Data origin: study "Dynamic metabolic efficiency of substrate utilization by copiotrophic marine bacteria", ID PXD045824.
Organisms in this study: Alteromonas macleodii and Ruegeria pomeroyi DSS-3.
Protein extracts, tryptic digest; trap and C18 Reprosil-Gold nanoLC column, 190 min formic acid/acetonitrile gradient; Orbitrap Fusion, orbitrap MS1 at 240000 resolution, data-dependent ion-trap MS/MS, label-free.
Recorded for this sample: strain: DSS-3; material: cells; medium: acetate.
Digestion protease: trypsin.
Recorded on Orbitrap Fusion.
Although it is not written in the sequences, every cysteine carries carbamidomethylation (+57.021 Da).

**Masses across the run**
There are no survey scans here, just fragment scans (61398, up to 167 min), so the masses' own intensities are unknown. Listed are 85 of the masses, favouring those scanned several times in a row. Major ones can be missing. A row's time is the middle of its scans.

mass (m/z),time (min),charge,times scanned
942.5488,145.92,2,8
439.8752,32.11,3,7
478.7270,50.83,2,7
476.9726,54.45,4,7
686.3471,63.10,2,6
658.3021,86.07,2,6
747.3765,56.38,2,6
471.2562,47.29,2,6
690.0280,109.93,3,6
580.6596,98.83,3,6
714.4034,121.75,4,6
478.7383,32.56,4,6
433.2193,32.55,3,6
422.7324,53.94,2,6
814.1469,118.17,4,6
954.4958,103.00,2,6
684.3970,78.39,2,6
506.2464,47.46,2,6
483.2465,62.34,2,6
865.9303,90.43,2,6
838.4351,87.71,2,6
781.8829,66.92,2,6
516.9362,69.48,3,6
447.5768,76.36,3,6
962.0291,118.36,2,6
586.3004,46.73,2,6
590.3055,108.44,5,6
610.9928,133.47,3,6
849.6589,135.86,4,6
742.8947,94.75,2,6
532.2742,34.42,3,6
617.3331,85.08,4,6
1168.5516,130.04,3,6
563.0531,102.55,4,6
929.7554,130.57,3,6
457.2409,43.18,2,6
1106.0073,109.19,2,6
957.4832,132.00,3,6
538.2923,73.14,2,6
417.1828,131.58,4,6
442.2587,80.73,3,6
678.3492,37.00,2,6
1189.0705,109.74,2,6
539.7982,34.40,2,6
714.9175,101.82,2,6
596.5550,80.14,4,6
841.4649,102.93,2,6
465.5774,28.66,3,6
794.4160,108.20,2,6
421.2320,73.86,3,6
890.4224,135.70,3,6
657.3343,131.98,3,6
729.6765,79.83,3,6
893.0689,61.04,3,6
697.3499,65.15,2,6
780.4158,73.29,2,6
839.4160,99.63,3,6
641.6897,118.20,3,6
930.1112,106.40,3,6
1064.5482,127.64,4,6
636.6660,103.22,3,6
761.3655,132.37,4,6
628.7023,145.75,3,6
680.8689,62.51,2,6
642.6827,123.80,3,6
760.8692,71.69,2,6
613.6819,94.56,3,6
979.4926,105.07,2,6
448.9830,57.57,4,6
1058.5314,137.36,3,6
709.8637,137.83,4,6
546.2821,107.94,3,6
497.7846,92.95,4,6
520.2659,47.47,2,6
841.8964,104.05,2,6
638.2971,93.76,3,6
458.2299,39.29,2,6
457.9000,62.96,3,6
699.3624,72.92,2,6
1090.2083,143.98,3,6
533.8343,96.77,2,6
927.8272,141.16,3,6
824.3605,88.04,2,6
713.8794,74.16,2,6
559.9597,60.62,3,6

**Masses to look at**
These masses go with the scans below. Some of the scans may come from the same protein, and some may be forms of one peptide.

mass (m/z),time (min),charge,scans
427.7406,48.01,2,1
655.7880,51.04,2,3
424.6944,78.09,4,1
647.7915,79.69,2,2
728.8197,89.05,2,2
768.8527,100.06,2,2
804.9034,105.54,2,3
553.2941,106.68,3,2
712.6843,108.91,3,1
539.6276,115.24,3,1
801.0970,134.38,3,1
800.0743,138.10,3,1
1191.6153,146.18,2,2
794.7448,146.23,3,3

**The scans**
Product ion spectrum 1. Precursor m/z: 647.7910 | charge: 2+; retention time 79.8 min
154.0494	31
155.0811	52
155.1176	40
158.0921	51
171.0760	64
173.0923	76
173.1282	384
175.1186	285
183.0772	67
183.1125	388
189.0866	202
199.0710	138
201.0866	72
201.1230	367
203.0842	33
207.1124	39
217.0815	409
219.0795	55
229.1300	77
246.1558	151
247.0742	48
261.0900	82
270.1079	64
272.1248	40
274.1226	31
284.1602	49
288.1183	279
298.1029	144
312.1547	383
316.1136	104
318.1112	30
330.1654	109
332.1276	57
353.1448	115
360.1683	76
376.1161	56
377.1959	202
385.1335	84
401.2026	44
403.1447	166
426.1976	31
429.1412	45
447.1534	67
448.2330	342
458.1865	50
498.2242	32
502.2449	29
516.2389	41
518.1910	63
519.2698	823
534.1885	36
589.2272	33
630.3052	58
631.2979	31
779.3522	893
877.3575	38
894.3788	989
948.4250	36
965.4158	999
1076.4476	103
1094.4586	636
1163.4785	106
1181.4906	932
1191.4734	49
Top hit: ISEADMEAAMAR
P(correct): 0.99
From: 3-hydroxybutyryl-CoA dehydrogenase (bhbD, Q5LVI4)
Peak annotations:
158.09	y(1)-NH3
173.09	int(EA-CO)
173.13	a(2)
175.12	y(1)
183.08	int(EA-H2O)
183.11	b(2)-H2O
189.09	int(SE-CO)
199.07	int(SE-H2O)
201.09	int(EA)
201.12	b(2)
203.08	int(AM)
217.08	int(SE)
219.08	int(DM-CO)
229.13	y(2)-NH3
246.16	y(2)
247.07	int(DM)
261.09	int(ME)
270.11	int(SEA-H2O)
272.12	int(EAA)
274.12	int(AAM)
288.12	int(SEA)
298.10	int(EAD-H2O)
312.15	b(3)-H2O
316.11	int(EAD)
318.11	int(ADM)
330.17	b(3)
332.13	int(MEA)
360.17	y(3)-NH3
376.12	int(DME)
377.20	y(3)
401.20	b(4)
403.14	int(SEAD)
447.15	int(EADM)
448.23	y(4)
502.24	y(5)-NH3
519.27	y(5)
630.31	y(6)-H2O
779.35	y(7)
877.36	y(8)-NH3
894.38	y(8)
965.42	y(9)
1076.45	y(10)-H2O
1094.46	y(10)
1163.48	y(11)-H2O
1181.49	y(11)

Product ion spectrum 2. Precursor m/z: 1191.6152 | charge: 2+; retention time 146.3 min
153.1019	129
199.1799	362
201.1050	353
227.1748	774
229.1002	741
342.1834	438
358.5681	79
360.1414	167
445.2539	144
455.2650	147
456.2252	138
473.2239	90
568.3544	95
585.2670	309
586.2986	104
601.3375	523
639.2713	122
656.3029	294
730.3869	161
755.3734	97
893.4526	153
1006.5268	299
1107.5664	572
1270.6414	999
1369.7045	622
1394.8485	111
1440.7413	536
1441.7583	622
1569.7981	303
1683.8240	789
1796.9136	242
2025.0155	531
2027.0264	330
Top hit: ILMPMINEAVYTLYEGVGNVR
P(correct): 0.99
From: 3-hydroxybutyryl-CoA dehydrogenase (bhbD, Q5LVI4)
Peak annotations:
199.18	a(2)
201.11	int(MP-CO)
227.17	b(2)
229.10	int(MP)
342.18	int(LMP)
360.14	int(MPM)
445.25	y(4)
455.27	b(4)
456.23	int(PMIN)
473.22	int(LMPM)
585.27	int(PMINE)
586.30	b(5)
601.34	y(6)
656.30	int(PMINEA)
730.39	y(7)
893.45	y(8)
1006.53	y(9)
1107.57	y(10)
1270.64	y(11)
1369.70	y(12)
1440.74	y(13)
1569.80	y(14)
1683.82	y(15)
1796.91	y(16)
2025.02	y(18)

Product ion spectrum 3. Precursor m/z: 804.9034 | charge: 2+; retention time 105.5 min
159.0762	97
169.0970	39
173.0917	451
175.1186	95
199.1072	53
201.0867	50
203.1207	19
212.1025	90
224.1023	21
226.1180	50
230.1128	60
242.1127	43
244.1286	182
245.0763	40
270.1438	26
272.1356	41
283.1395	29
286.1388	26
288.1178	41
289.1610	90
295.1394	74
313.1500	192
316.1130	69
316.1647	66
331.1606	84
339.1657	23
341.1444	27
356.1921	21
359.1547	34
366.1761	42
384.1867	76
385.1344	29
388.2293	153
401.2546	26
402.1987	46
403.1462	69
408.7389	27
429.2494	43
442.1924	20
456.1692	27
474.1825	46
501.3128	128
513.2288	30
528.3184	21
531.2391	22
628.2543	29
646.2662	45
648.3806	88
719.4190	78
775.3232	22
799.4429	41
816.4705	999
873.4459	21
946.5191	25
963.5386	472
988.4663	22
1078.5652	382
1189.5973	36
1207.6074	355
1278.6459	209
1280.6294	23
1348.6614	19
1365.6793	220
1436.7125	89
Top hit: TAASAEDFPAFIVNR
P(correct): 0.99
From: 3-hydroxybutyryl-CoA dehydrogenase (bhbD, Q5LVI4)
Peak annotations:
159.08	int(AS)
169.10	int(PA)
173.09	b(2)
175.12	y(1)
201.09	int(AE)
212.10	int(AAS-H2O)
226.12	b(3)-H2O
230.11	int(AAS)
244.13	b(3)
245.08	int(ED)
272.14	y(2)-NH3
288.12	int(SAE)
289.16	y(2)
313.15	b(4)-H2O
316.11	int(AED)
316.16	int(FPA)
331.16	b(4)
359.15	int(ASAE)
384.19	b(5)-H2O
388.23	y(3)
402.20	b(5)
403.15	int(SAED)
408.74	y(7)^2
429.25	int(PAFI)
501.31	y(4)
513.23	b(6)-H2O
528.32	int(PAFIV)
531.24	b(6)
628.25	b(7)-H2O
646.27	b(7)
648.38	y(5)
719.42	y(6)
775.32	b(8)-H2O
799.44	y(7)-NH3
816.47	y(7)
946.52	y(8)-NH3
963.54	y(8)
1078.57	y(9)
1189.60	y(10)-H2O
1207.61	y(10)
1278.65	y(11)
1348.66	y(12)-NH3
1365.68	y(12)
1436.71	y(13)

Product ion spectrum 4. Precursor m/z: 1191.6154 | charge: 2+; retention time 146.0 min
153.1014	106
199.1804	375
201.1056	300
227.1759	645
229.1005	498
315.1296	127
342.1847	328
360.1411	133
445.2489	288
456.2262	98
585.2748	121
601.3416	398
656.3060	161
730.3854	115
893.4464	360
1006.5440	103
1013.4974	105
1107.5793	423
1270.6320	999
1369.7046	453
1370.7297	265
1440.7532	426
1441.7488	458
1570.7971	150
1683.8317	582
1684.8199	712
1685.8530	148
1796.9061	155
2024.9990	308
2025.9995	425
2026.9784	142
Same precursor as scan 2 and at about the same time. Shared peaks include that scan's y(9), y(10), y(11), y(12), y(13), y(15), y(16) and y(18).
Top hit: ILMPMINEAVYTLYEGVGNVR
P(correct): 0.99
From: 3-hydroxybutyryl-CoA dehydrogenase (bhbD, Q5LVI4)
Peak annotations:
199.18	a(2)
201.11	int(MP-CO)
227.18	b(2)
229.10	int(MP)
315.13	int(NEA)
342.18	int(LMP)
360.14	int(MPM)
445.25	y(4)
456.23	int(PMIN)
601.34	y(6)
656.31	int(PMINEA)
730.39	y(7)
893.45	y(8)
1006.54	y(9)
1013.50	b(9)
1107.58	y(10)
1270.63	y(11)
1369.70	y(12)
1440.75	y(13)
1441.75	y(13) M+1
1683.83	y(15)
1796.91	y(16)
2025.00	y(18)
2026.00	y(18) M+1

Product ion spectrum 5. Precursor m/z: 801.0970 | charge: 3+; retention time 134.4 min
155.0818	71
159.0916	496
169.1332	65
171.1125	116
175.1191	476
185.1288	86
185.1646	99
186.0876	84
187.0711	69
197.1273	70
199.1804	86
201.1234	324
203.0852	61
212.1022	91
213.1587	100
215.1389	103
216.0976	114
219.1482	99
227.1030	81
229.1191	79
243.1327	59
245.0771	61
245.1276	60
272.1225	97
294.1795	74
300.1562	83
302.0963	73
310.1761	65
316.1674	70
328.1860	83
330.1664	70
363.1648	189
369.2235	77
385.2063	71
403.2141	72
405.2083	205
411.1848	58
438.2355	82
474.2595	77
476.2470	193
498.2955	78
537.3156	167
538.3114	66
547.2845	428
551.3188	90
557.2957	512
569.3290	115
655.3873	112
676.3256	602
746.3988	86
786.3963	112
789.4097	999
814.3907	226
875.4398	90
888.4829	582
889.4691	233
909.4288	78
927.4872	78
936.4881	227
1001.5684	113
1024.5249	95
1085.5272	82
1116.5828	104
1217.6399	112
Top hit: ISTTLALADLGQTDLVIEAATER
P(correct): 0.99
From: 3-hydroxybutyryl-CoA dehydrogenase (bhbD, Q5LVI4)
Peak annotations:
171.11	int(LG)
175.12	y(1)
185.13	int(LA)
185.16	int(LV-CO)
186.09	int(GQ)
187.07	int(AD)
197.13	int(TL-H2O)
201.12	b(2)
213.16	int(LV)
215.14	int(TL)
229.12	int(DL)
243.13	int(IE)
272.12	int(EAA)
300.16	int(LAD)
328.19	int(DLV)
330.17	int(TDL)
385.21	b(4)-H2O
403.21	b(4)
405.21	y(3)
476.25	y(4)
498.30	b(5)-H2O
547.28	y(5)
569.33	b(6)-H2O
676.33	y(6)
789.41	y(7)
888.48	y(8)
1001.57	y(9)
1116.58	y(10)
1217.64	y(11)

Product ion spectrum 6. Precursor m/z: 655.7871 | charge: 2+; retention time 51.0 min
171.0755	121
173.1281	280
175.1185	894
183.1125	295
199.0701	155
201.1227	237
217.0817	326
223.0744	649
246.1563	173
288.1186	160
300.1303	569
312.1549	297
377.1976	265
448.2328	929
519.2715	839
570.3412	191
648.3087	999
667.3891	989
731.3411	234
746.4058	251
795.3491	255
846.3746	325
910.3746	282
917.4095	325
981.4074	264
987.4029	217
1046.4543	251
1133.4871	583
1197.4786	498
Relative to scan 1, the neutral mass is about 15.99 Da heavier. Shared peaks include scan 1's b(2), y(1), y(2), y(3), y(4) and y(5). Shifted by that mass: scan 1's y(7) to 795.35, y(8) to 910.37, y(9) to 981.41, y(11) to 1197.48.
Top hit: ISEADM[+15.9949]EAAMAR
P(correct): 0.99
From: 3-hydroxybutyryl-CoA dehydrogenase (bhbD, Q5LVI4)
Peak annotations:
173.13	a(2)
175.12	y(1)
183.11	b(2)-H2O
199.07	int(SE-H2O)
201.12	b(2)
217.08	int(SE)
246.16	y(2)
288.12	int(SEA)
312.15	b(3)-H2O
377.20	y(3)
448.23	y(4)
519.27	y(5)
648.31	y(6)
795.35	y(7)
846.37	y(8)-CH4SO
910.37	y(8)
917.41	y(9)-CH4SO
981.41	y(9)
1046.45	y(10)-CH4SO
1133.49	y(11)-CH4SO
1197.48	y(11)

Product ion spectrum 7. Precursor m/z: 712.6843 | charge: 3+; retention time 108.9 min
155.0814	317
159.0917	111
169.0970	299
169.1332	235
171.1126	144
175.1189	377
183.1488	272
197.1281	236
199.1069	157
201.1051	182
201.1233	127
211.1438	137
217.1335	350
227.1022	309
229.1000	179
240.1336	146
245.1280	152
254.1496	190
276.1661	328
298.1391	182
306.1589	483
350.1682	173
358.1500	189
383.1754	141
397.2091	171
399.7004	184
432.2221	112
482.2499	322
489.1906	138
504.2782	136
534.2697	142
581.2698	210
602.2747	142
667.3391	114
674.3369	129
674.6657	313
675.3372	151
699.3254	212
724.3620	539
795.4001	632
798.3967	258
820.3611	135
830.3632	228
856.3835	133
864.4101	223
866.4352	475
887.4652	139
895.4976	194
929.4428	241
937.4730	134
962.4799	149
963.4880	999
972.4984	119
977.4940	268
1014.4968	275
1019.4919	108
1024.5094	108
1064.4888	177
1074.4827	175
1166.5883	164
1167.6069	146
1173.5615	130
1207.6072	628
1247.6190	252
Top hit: VPMIGYHMPFPAAGYVETR
P(correct): 0.99
From: Metallo-beta-lactamase family protein (SPO0429, Q5LWB3)
Peak annotations:
169.13	a(2)
175.12	y(1)
197.13	b(2)
240.13	int(PAA)
276.17	y(2)
358.15	int(GYH)
399.70	b(7)^2
482.25	y(9)^2
489.19	int(GYHM)
504.28	y(4)
667.34	y(5)
699.33	int(PMIGYH)
724.36	y(6)
795.40	y(7)
798.40	b(7)
866.44	y(8)
929.44	b(8)
963.49	y(9)
1173.56	b(10)
1207.61	y(11)

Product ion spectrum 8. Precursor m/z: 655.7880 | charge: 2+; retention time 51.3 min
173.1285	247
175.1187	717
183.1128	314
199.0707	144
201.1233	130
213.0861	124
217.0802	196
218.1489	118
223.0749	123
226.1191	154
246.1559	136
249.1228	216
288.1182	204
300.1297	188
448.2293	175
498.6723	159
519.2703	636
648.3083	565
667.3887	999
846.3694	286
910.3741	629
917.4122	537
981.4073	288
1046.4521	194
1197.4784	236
Same precursor as scan 6 and at about the same time. The peaks in common include scan 6's y(1), y(2), y(4), y(5), y(6), y(8), y(9) and y(11).
Top hit: ISEADM[+15.9949]EAAMAR
P(correct): 0.99
From: 3-hydroxybutyryl-CoA dehydrogenase (bhbD, Q5LVI4)
Peak annotations:
173.13	a(2)
175.12	y(1)
183.11	b(2)-H2O
199.07	int(SE-H2O)
201.12	b(2)
217.08	int(SE)
246.16	y(2)
288.12	int(SEA)
448.23	y(4)
519.27	y(5)
648.31	y(6)
910.37	y(8)
917.41	y(9)-CH4SO
981.41	y(9)
1046.45	y(10)-CH4SO
1197.48	y(11)

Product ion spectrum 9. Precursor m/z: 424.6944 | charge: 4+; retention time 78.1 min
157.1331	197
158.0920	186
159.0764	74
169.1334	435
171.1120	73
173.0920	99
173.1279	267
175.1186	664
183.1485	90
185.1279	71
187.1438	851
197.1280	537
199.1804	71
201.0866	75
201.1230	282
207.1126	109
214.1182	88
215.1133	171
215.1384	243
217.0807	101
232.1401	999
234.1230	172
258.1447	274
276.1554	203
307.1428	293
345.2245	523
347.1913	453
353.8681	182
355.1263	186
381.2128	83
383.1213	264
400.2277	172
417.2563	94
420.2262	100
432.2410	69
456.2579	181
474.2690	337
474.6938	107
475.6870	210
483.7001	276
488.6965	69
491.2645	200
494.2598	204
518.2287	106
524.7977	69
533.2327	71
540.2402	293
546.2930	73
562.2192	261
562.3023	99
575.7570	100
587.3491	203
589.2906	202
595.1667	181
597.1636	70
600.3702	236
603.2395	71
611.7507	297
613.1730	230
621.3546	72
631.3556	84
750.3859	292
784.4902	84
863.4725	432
Top hit: not identified

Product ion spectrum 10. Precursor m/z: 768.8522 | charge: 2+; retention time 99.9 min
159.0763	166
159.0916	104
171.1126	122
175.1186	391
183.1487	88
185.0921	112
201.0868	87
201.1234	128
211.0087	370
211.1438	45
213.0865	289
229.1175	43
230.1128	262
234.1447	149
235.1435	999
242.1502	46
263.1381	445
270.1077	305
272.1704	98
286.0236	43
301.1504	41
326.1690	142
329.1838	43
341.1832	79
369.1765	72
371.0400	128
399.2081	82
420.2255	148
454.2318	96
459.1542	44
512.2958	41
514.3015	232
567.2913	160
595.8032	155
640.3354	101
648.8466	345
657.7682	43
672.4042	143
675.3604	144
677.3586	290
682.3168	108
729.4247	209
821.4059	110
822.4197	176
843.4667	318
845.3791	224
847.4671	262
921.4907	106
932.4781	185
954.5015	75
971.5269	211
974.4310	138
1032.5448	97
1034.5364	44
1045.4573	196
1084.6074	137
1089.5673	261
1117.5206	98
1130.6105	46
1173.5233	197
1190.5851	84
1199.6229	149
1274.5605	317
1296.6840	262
Top hit: YVTGAAEYDFWSK
P(correct): 0.99
From: Metallo-beta-lactamase family protein (SPO0429, Q5LWB3)
Peak annotations:
159.09	immonium W
230.11	int(TGA)
234.14	y(2)
235.14	a(2)
263.14	b(2)
301.15	int(TGAA)
329.18	int(VTGA)
420.23	y(3)
567.29	y(4)
682.32	y(5)
845.38	y(6)
974.43	y(7)
1045.46	y(8)
1173.52	y(10)
1274.56	y(11)
Looks chimeric with: AGLPDLQNGPSSLIR, charge 2, m/z 769.42; its peaks: y(1) 175.12, b(3) 242.15, b(5) 454.23, y(6) 672.40, y(7) 729.42, y(8) 843.47, y(9) 971.53, y(10) 1084.61, y(12) 1296.68

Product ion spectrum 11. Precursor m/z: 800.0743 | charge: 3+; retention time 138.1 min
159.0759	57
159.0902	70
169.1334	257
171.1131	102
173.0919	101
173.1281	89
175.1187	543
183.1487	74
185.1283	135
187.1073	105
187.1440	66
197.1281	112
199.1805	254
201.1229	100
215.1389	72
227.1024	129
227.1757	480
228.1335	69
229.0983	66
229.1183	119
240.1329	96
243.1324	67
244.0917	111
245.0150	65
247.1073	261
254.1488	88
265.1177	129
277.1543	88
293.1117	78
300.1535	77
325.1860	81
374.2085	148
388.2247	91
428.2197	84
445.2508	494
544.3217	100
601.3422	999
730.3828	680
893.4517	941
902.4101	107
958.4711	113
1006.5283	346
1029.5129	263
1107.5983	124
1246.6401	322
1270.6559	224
Compared with scan 4, the neutral mass is about 15.98 Da heavier. The peaks in common include that scan's b(2), y(4), y(6), y(7), y(8), y(9), y(10) and y(11).
Top hit: ILM[+15.9949]PMINEAVYTLYEGVGNVR
P(correct): 0.90
Other contenders: ILMPM[+15.9949]INEAVYTLYEGVGNVR 0.10
Too few site-determining ions to place the modification firmly.
From: 3-hydroxybutyryl-CoA dehydrogenase (bhbD, Q5LVI4)
Peak annotations (first sequence):
171.11	int(AV)
175.12	y(1)
187.14	int(TL-CO)
197.13	int(TL-H2O)
199.18	a(2)
215.14	int(TL)
227.18	b(2)
228.13	int(IN)
229.10	int(PM)
244.09	int(NE)
247.11	int(YT-H2O)
265.12	int(YT)
277.15	int(LY)
293.11	int(YE)
300.15	int(EAV)
374.21	b(3)
388.22	y(3)
428.22	y(4)-NH3
445.25	y(4)
544.32	y(5)
601.34	y(6)
730.38	y(7)
893.45	y(8)
958.47	b(8)
1006.53	y(9)
1029.51	b(9)
1107.60	y(10)
1270.66	y(11)

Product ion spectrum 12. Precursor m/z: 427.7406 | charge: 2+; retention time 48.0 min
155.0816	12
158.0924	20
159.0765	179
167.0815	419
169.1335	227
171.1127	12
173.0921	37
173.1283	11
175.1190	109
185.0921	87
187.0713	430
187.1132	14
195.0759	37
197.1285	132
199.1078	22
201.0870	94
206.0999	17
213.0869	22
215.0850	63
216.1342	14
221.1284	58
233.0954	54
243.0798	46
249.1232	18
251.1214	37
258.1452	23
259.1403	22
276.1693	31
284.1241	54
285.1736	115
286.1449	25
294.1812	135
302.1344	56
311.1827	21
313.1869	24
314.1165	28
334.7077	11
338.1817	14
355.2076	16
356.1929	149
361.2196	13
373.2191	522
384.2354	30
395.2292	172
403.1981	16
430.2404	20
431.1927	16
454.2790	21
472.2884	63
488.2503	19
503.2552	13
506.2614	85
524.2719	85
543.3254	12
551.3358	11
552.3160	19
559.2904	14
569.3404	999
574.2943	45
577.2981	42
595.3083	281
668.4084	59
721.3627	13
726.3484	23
Top hit: GEVPVPTR
P(correct): 0.99
From: 3-hydroxybutyryl-CoA dehydrogenase (bhbD, Q5LVI4)
Peak annotations:
158.09	y(1)-NH3
159.08	a(2)
169.13	int(VP-CO)
171.11	int(PT-CO)
175.12	y(1)
187.07	b(2)
197.13	int(VP)
199.11	int(PT)
258.15	a(3)
259.14	y(2)-NH3
276.17	y(2)
285.17	y(5)^2
334.71	y(6)^2
355.21	y(3)-H2O
356.19	y(3)-NH3
373.22	y(3)
454.28	y(4)-H2O
472.29	y(4)
551.34	y(5)-H2O
552.32	y(5)-NH3
569.34	y(5)
668.41	y(6)
Looks chimeric with: EMAETFK, charge 2, m/z 428.20; its peaks: y(2) 294.18, y(3) 395.23, y(4) 524.27, y(5) 595.31, y(6) 726.35

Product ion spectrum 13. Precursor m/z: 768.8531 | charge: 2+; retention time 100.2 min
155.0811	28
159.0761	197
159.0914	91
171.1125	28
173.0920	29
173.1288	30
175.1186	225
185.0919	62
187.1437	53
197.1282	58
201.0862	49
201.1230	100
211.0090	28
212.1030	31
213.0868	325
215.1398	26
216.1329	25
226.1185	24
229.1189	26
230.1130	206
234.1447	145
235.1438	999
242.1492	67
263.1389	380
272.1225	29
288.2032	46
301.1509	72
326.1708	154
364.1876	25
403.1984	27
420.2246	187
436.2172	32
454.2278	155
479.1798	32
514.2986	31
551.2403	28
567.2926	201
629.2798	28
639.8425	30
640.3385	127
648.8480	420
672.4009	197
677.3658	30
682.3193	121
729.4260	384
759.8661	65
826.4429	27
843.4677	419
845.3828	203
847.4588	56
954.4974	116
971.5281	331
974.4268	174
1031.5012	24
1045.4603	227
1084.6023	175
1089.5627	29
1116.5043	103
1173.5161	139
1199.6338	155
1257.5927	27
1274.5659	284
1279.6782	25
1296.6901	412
Same precursor as scan 10 and at about the same time. The peaks in common include that scan's y(3), y(4), y(5), y(6), y(7), y(8), y(10) and y(11).
Top hit: YVTGAAEYDFWSK
P(correct): 0.99
From: Metallo-beta-lactamase family protein (SPO0429, Q5LWB3)
Peak annotations:
159.09	immonium W
212.10	int(TGA-H2O)
216.13	y(2)-H2O
230.11	int(TGA)
234.14	y(2)
235.14	a(2)
263.14	b(2)
272.12	int(AAE)
301.15	int(TGAA)
364.19	b(3)
403.20	b(4)-H2O
420.22	y(3)
479.18	int(AEYD)
567.29	y(4)
629.28	y(11)-NH3^2
682.32	y(5)
845.38	y(6)
974.43	y(7)
1045.46	y(8)
1116.50	y(9)
1173.52	y(10)
1274.57	y(11)
Looks chimeric with: AGLPDLQNGPSSLIR, charge 2, m/z 769.42; its peaks: y(1) 175.12, b(3) 242.15, y(2) 288.20, b(5) 454.23, y(6) 672.40, y(7) 729.43, y(8) 843.47, y(9) 971.53, y(11) 1199.63, y(12) 1296.69

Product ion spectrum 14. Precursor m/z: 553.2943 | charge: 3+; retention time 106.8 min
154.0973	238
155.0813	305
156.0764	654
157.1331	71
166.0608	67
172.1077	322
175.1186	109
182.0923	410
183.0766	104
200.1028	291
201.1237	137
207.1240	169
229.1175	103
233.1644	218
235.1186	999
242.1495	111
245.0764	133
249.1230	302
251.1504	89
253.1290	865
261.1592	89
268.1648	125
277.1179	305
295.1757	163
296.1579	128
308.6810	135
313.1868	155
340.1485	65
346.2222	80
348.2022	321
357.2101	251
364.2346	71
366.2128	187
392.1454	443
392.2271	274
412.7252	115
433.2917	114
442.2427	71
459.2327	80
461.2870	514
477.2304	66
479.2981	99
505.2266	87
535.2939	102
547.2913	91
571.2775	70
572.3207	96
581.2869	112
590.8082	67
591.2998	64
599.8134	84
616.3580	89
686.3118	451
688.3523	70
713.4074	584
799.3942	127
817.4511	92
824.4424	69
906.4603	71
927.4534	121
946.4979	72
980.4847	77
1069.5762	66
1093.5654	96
Top hit: QAIFEDLQPHLLPH
P(correct): 0.99
From: 3-hydroxybutyryl-CoA dehydrogenase (bhbD, Q5LVI4)
Peak annotations:
156.08	y(1)
172.11	a(2)
182.09	b(2)-H2O
183.08	b(2)-NH3
200.10	b(2)
201.12	int(DL-CO)
229.12	int(DL)
233.16	int(IF-CO)
235.12	y(2)-H2O
242.15	int(LQ)
245.08	int(ED)
249.12	int(FE-CO)
251.15	int(HL)
253.13	y(2)
261.16	int(IF)
277.12	int(FE)
295.18	b(3)-H2O
296.16	b(3)-NH3
308.68	y(5)^2
313.19	b(3)
348.20	y(3)-H2O
357.21	y(6)^2
364.23	int(HLL)
366.21	y(3)
392.15	int(FED)
412.73	y(7)-NH3^2
442.24	b(4)-H2O
461.29	y(4)-H2O
479.30	y(4)
505.23	int(IFED)
535.29	y(9)^2
547.29	precursor-H2O^3
581.29	b(10)-H2O^2
590.81	y(10)-H2O^2
591.30	y(10)-NH3^2
599.81	y(10)^2
616.36	y(5)
686.31	b(6)-H2O
713.41	y(6)
799.39	b(7)-H2O
824.44	y(7)-NH3
927.45	b(8)-H2O
1069.58	y(9)

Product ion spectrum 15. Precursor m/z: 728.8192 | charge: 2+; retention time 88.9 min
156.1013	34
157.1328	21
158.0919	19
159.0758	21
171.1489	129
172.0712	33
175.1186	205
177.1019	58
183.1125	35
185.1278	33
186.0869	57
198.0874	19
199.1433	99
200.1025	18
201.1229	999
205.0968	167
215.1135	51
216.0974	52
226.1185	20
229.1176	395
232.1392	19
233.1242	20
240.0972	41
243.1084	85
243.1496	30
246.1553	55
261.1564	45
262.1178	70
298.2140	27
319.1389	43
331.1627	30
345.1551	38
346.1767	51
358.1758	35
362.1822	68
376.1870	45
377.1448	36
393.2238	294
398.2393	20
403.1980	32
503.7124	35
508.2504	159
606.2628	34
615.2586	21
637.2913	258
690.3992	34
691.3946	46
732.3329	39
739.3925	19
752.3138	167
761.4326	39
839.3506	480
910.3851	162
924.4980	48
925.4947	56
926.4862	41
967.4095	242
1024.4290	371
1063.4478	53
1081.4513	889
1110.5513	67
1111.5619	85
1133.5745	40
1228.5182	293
Top hit: DIFGGGASDEDFAR
P(correct): 0.99
From: Metallo-beta-lactamase family protein (SPO0429, Q5LWB3)
Peak annotations:
158.09	y(1)-NH3
159.08	int(AS)
172.07	int(GGG)
175.12	y(1)
177.10	int(FG-CO)
186.09	int(GGA)
198.09	int(GAS-H2O)
201.12	a(2)
205.10	int(FG)
216.10	int(GAS)
229.12	b(2)
243.11	int(GGGA)
246.16	y(2)
262.12	int(FGG)
319.14	int(FGGG)
358.18	b(3)-H2O
376.19	b(3)
393.22	y(3)
503.71	y(10)-H2O^2
508.25	y(4)
637.29	y(5)
752.31	y(6)
839.35	y(7)
910.39	y(8)
967.41	y(9)
1024.43	y(10)
1063.45	y(11)-H2O
1081.45	y(11)
1228.52	y(12)

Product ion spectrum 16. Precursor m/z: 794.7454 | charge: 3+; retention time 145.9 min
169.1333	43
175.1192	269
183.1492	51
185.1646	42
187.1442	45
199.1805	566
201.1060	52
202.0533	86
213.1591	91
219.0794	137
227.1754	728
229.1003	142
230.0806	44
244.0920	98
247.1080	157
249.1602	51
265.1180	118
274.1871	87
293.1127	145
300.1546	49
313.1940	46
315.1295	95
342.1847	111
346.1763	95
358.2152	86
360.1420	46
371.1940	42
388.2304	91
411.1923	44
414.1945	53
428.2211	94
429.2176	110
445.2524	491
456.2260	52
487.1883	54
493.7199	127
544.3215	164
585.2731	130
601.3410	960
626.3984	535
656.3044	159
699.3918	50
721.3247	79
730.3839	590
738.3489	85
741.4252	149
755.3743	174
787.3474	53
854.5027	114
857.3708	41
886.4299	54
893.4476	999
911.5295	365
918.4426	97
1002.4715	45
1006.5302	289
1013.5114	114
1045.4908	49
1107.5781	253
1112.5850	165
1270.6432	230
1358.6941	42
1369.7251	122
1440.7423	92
The same neutral mass as scan 2, in a different charge state and at about the same time. Shared peaks include scan 2's y(4), y(6), y(7), y(8), y(9), y(10), y(11) and y(13).
Top hit: ILMPMINEAVYTLYEGVGNVR
P(correct): 0.99
From: 3-hydroxybutyryl-CoA dehydrogenase (bhbD, Q5LVI4)
Peak annotations:
175.12	y(1)
199.18	a(2)
201.11	int(MP-CO)
227.18	b(2)
229.10	int(MP)
244.09	int(NE)
247.11	int(YT-H2O)
265.12	int(YT)
274.19	y(2)
293.11	int(YE)
300.15	int(EAV)
315.13	int(NEA)
342.18	int(LMP)
358.22	b(3)
360.14	int(MPM)
388.23	y(3)
428.22	y(4)-NH3
445.25	y(4)
456.23	int(PMIN)
544.32	y(5)
585.27	int(PMINE)
601.34	y(6)
656.30	int(PMINEA)
699.39	b(6)
730.38	y(7)
893.45	y(8)
1006.53	y(9)
1013.51	b(9)
1107.58	y(10)
1112.59	b(10)
1270.64	y(11)
1358.69	b(12)-H2O
1440.74	y(13)

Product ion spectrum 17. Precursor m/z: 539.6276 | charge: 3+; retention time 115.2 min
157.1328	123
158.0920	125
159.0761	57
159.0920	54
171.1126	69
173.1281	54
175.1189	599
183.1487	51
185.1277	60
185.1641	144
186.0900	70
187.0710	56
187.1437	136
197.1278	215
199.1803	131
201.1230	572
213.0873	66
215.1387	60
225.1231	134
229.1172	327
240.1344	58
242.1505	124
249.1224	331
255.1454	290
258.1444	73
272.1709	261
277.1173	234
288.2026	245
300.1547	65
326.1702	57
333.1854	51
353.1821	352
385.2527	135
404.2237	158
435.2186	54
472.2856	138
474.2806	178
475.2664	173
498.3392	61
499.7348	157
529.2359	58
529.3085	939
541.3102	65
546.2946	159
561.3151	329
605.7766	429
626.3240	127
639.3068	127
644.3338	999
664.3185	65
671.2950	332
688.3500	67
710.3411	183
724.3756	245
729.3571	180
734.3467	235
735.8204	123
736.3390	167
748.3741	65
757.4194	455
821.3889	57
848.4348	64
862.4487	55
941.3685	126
Top hit: LGSMGVTTLLDGSLPR
P(correct): 0.99
From: Metallo-beta-lactamase family protein (SPO0429, Q5LWB3)
Peak annotations:
158.09	y(1)-NH3
171.11	b(2)
175.12	y(1)
240.13	b(3)-H2O
255.15	y(2)-NH3
258.14	b(3)
272.17	y(2)
385.25	y(3)
472.29	y(4)
529.31	y(5)
626.32	y(6)-H2O
644.33	y(6)
729.36	b(8)-H2O
757.42	y(7)

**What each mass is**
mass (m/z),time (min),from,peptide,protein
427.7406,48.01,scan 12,GEVPVPTR,bhbD
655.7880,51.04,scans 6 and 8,ISEADM[+15.9949]EAAMAR,bhbD
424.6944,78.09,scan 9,no label,-
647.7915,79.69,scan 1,ISEADMEAAMAR,bhbD
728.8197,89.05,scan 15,DIFGGGASDEDFAR,Metallo-beta-lactamase family protein (Q5LWB3)
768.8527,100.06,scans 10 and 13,YVTGAAEYDFWSK,Metallo-beta-lactamase family protein (Q5LWB3)
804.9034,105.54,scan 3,TAASAEDFPAFIVNR,bhbD
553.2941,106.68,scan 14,QAIFEDLQPHLLPH,bhbD
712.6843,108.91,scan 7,VPMIGYHMPFPAAGYVETR,Metallo-beta-lactamase family protein (Q5LWB3)
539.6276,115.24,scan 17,LGSMGVTTLLDGSLPR,Metallo-beta-lactamase family protein (Q5LWB3)
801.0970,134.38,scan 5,ISTTLALADLGQTDLVIEAATER,bhbD
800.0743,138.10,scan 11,ILM[+15.9949]PMINEAVYTLYEGVGNVR (site uncertain),bhbD
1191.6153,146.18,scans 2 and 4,ILMPMINEAVYTLYEGVGNVR,bhbD
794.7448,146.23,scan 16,ILMPMINEAVYTLYEGVGNVR,bhbD

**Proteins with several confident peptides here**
- Scans 1, 2, 3, 4, 5, 6, 8, 11, 12, 14 and 16: 6 peptides of 3-hydroxybutyryl-CoA dehydrogenase (bhbD, Q5LVI4). These scans cover residues 59-93, 98-111, 177-212 and 284-291 of its 291 residues.
- Scans 7, 10, 13, 15 and 17: 4 peptides of Metallo-beta-lactamase family protein (SPO0429, Q5LWB3). These scans cover residues 45-60, 65-78, 160-172 and 277-295 of its 310 residues.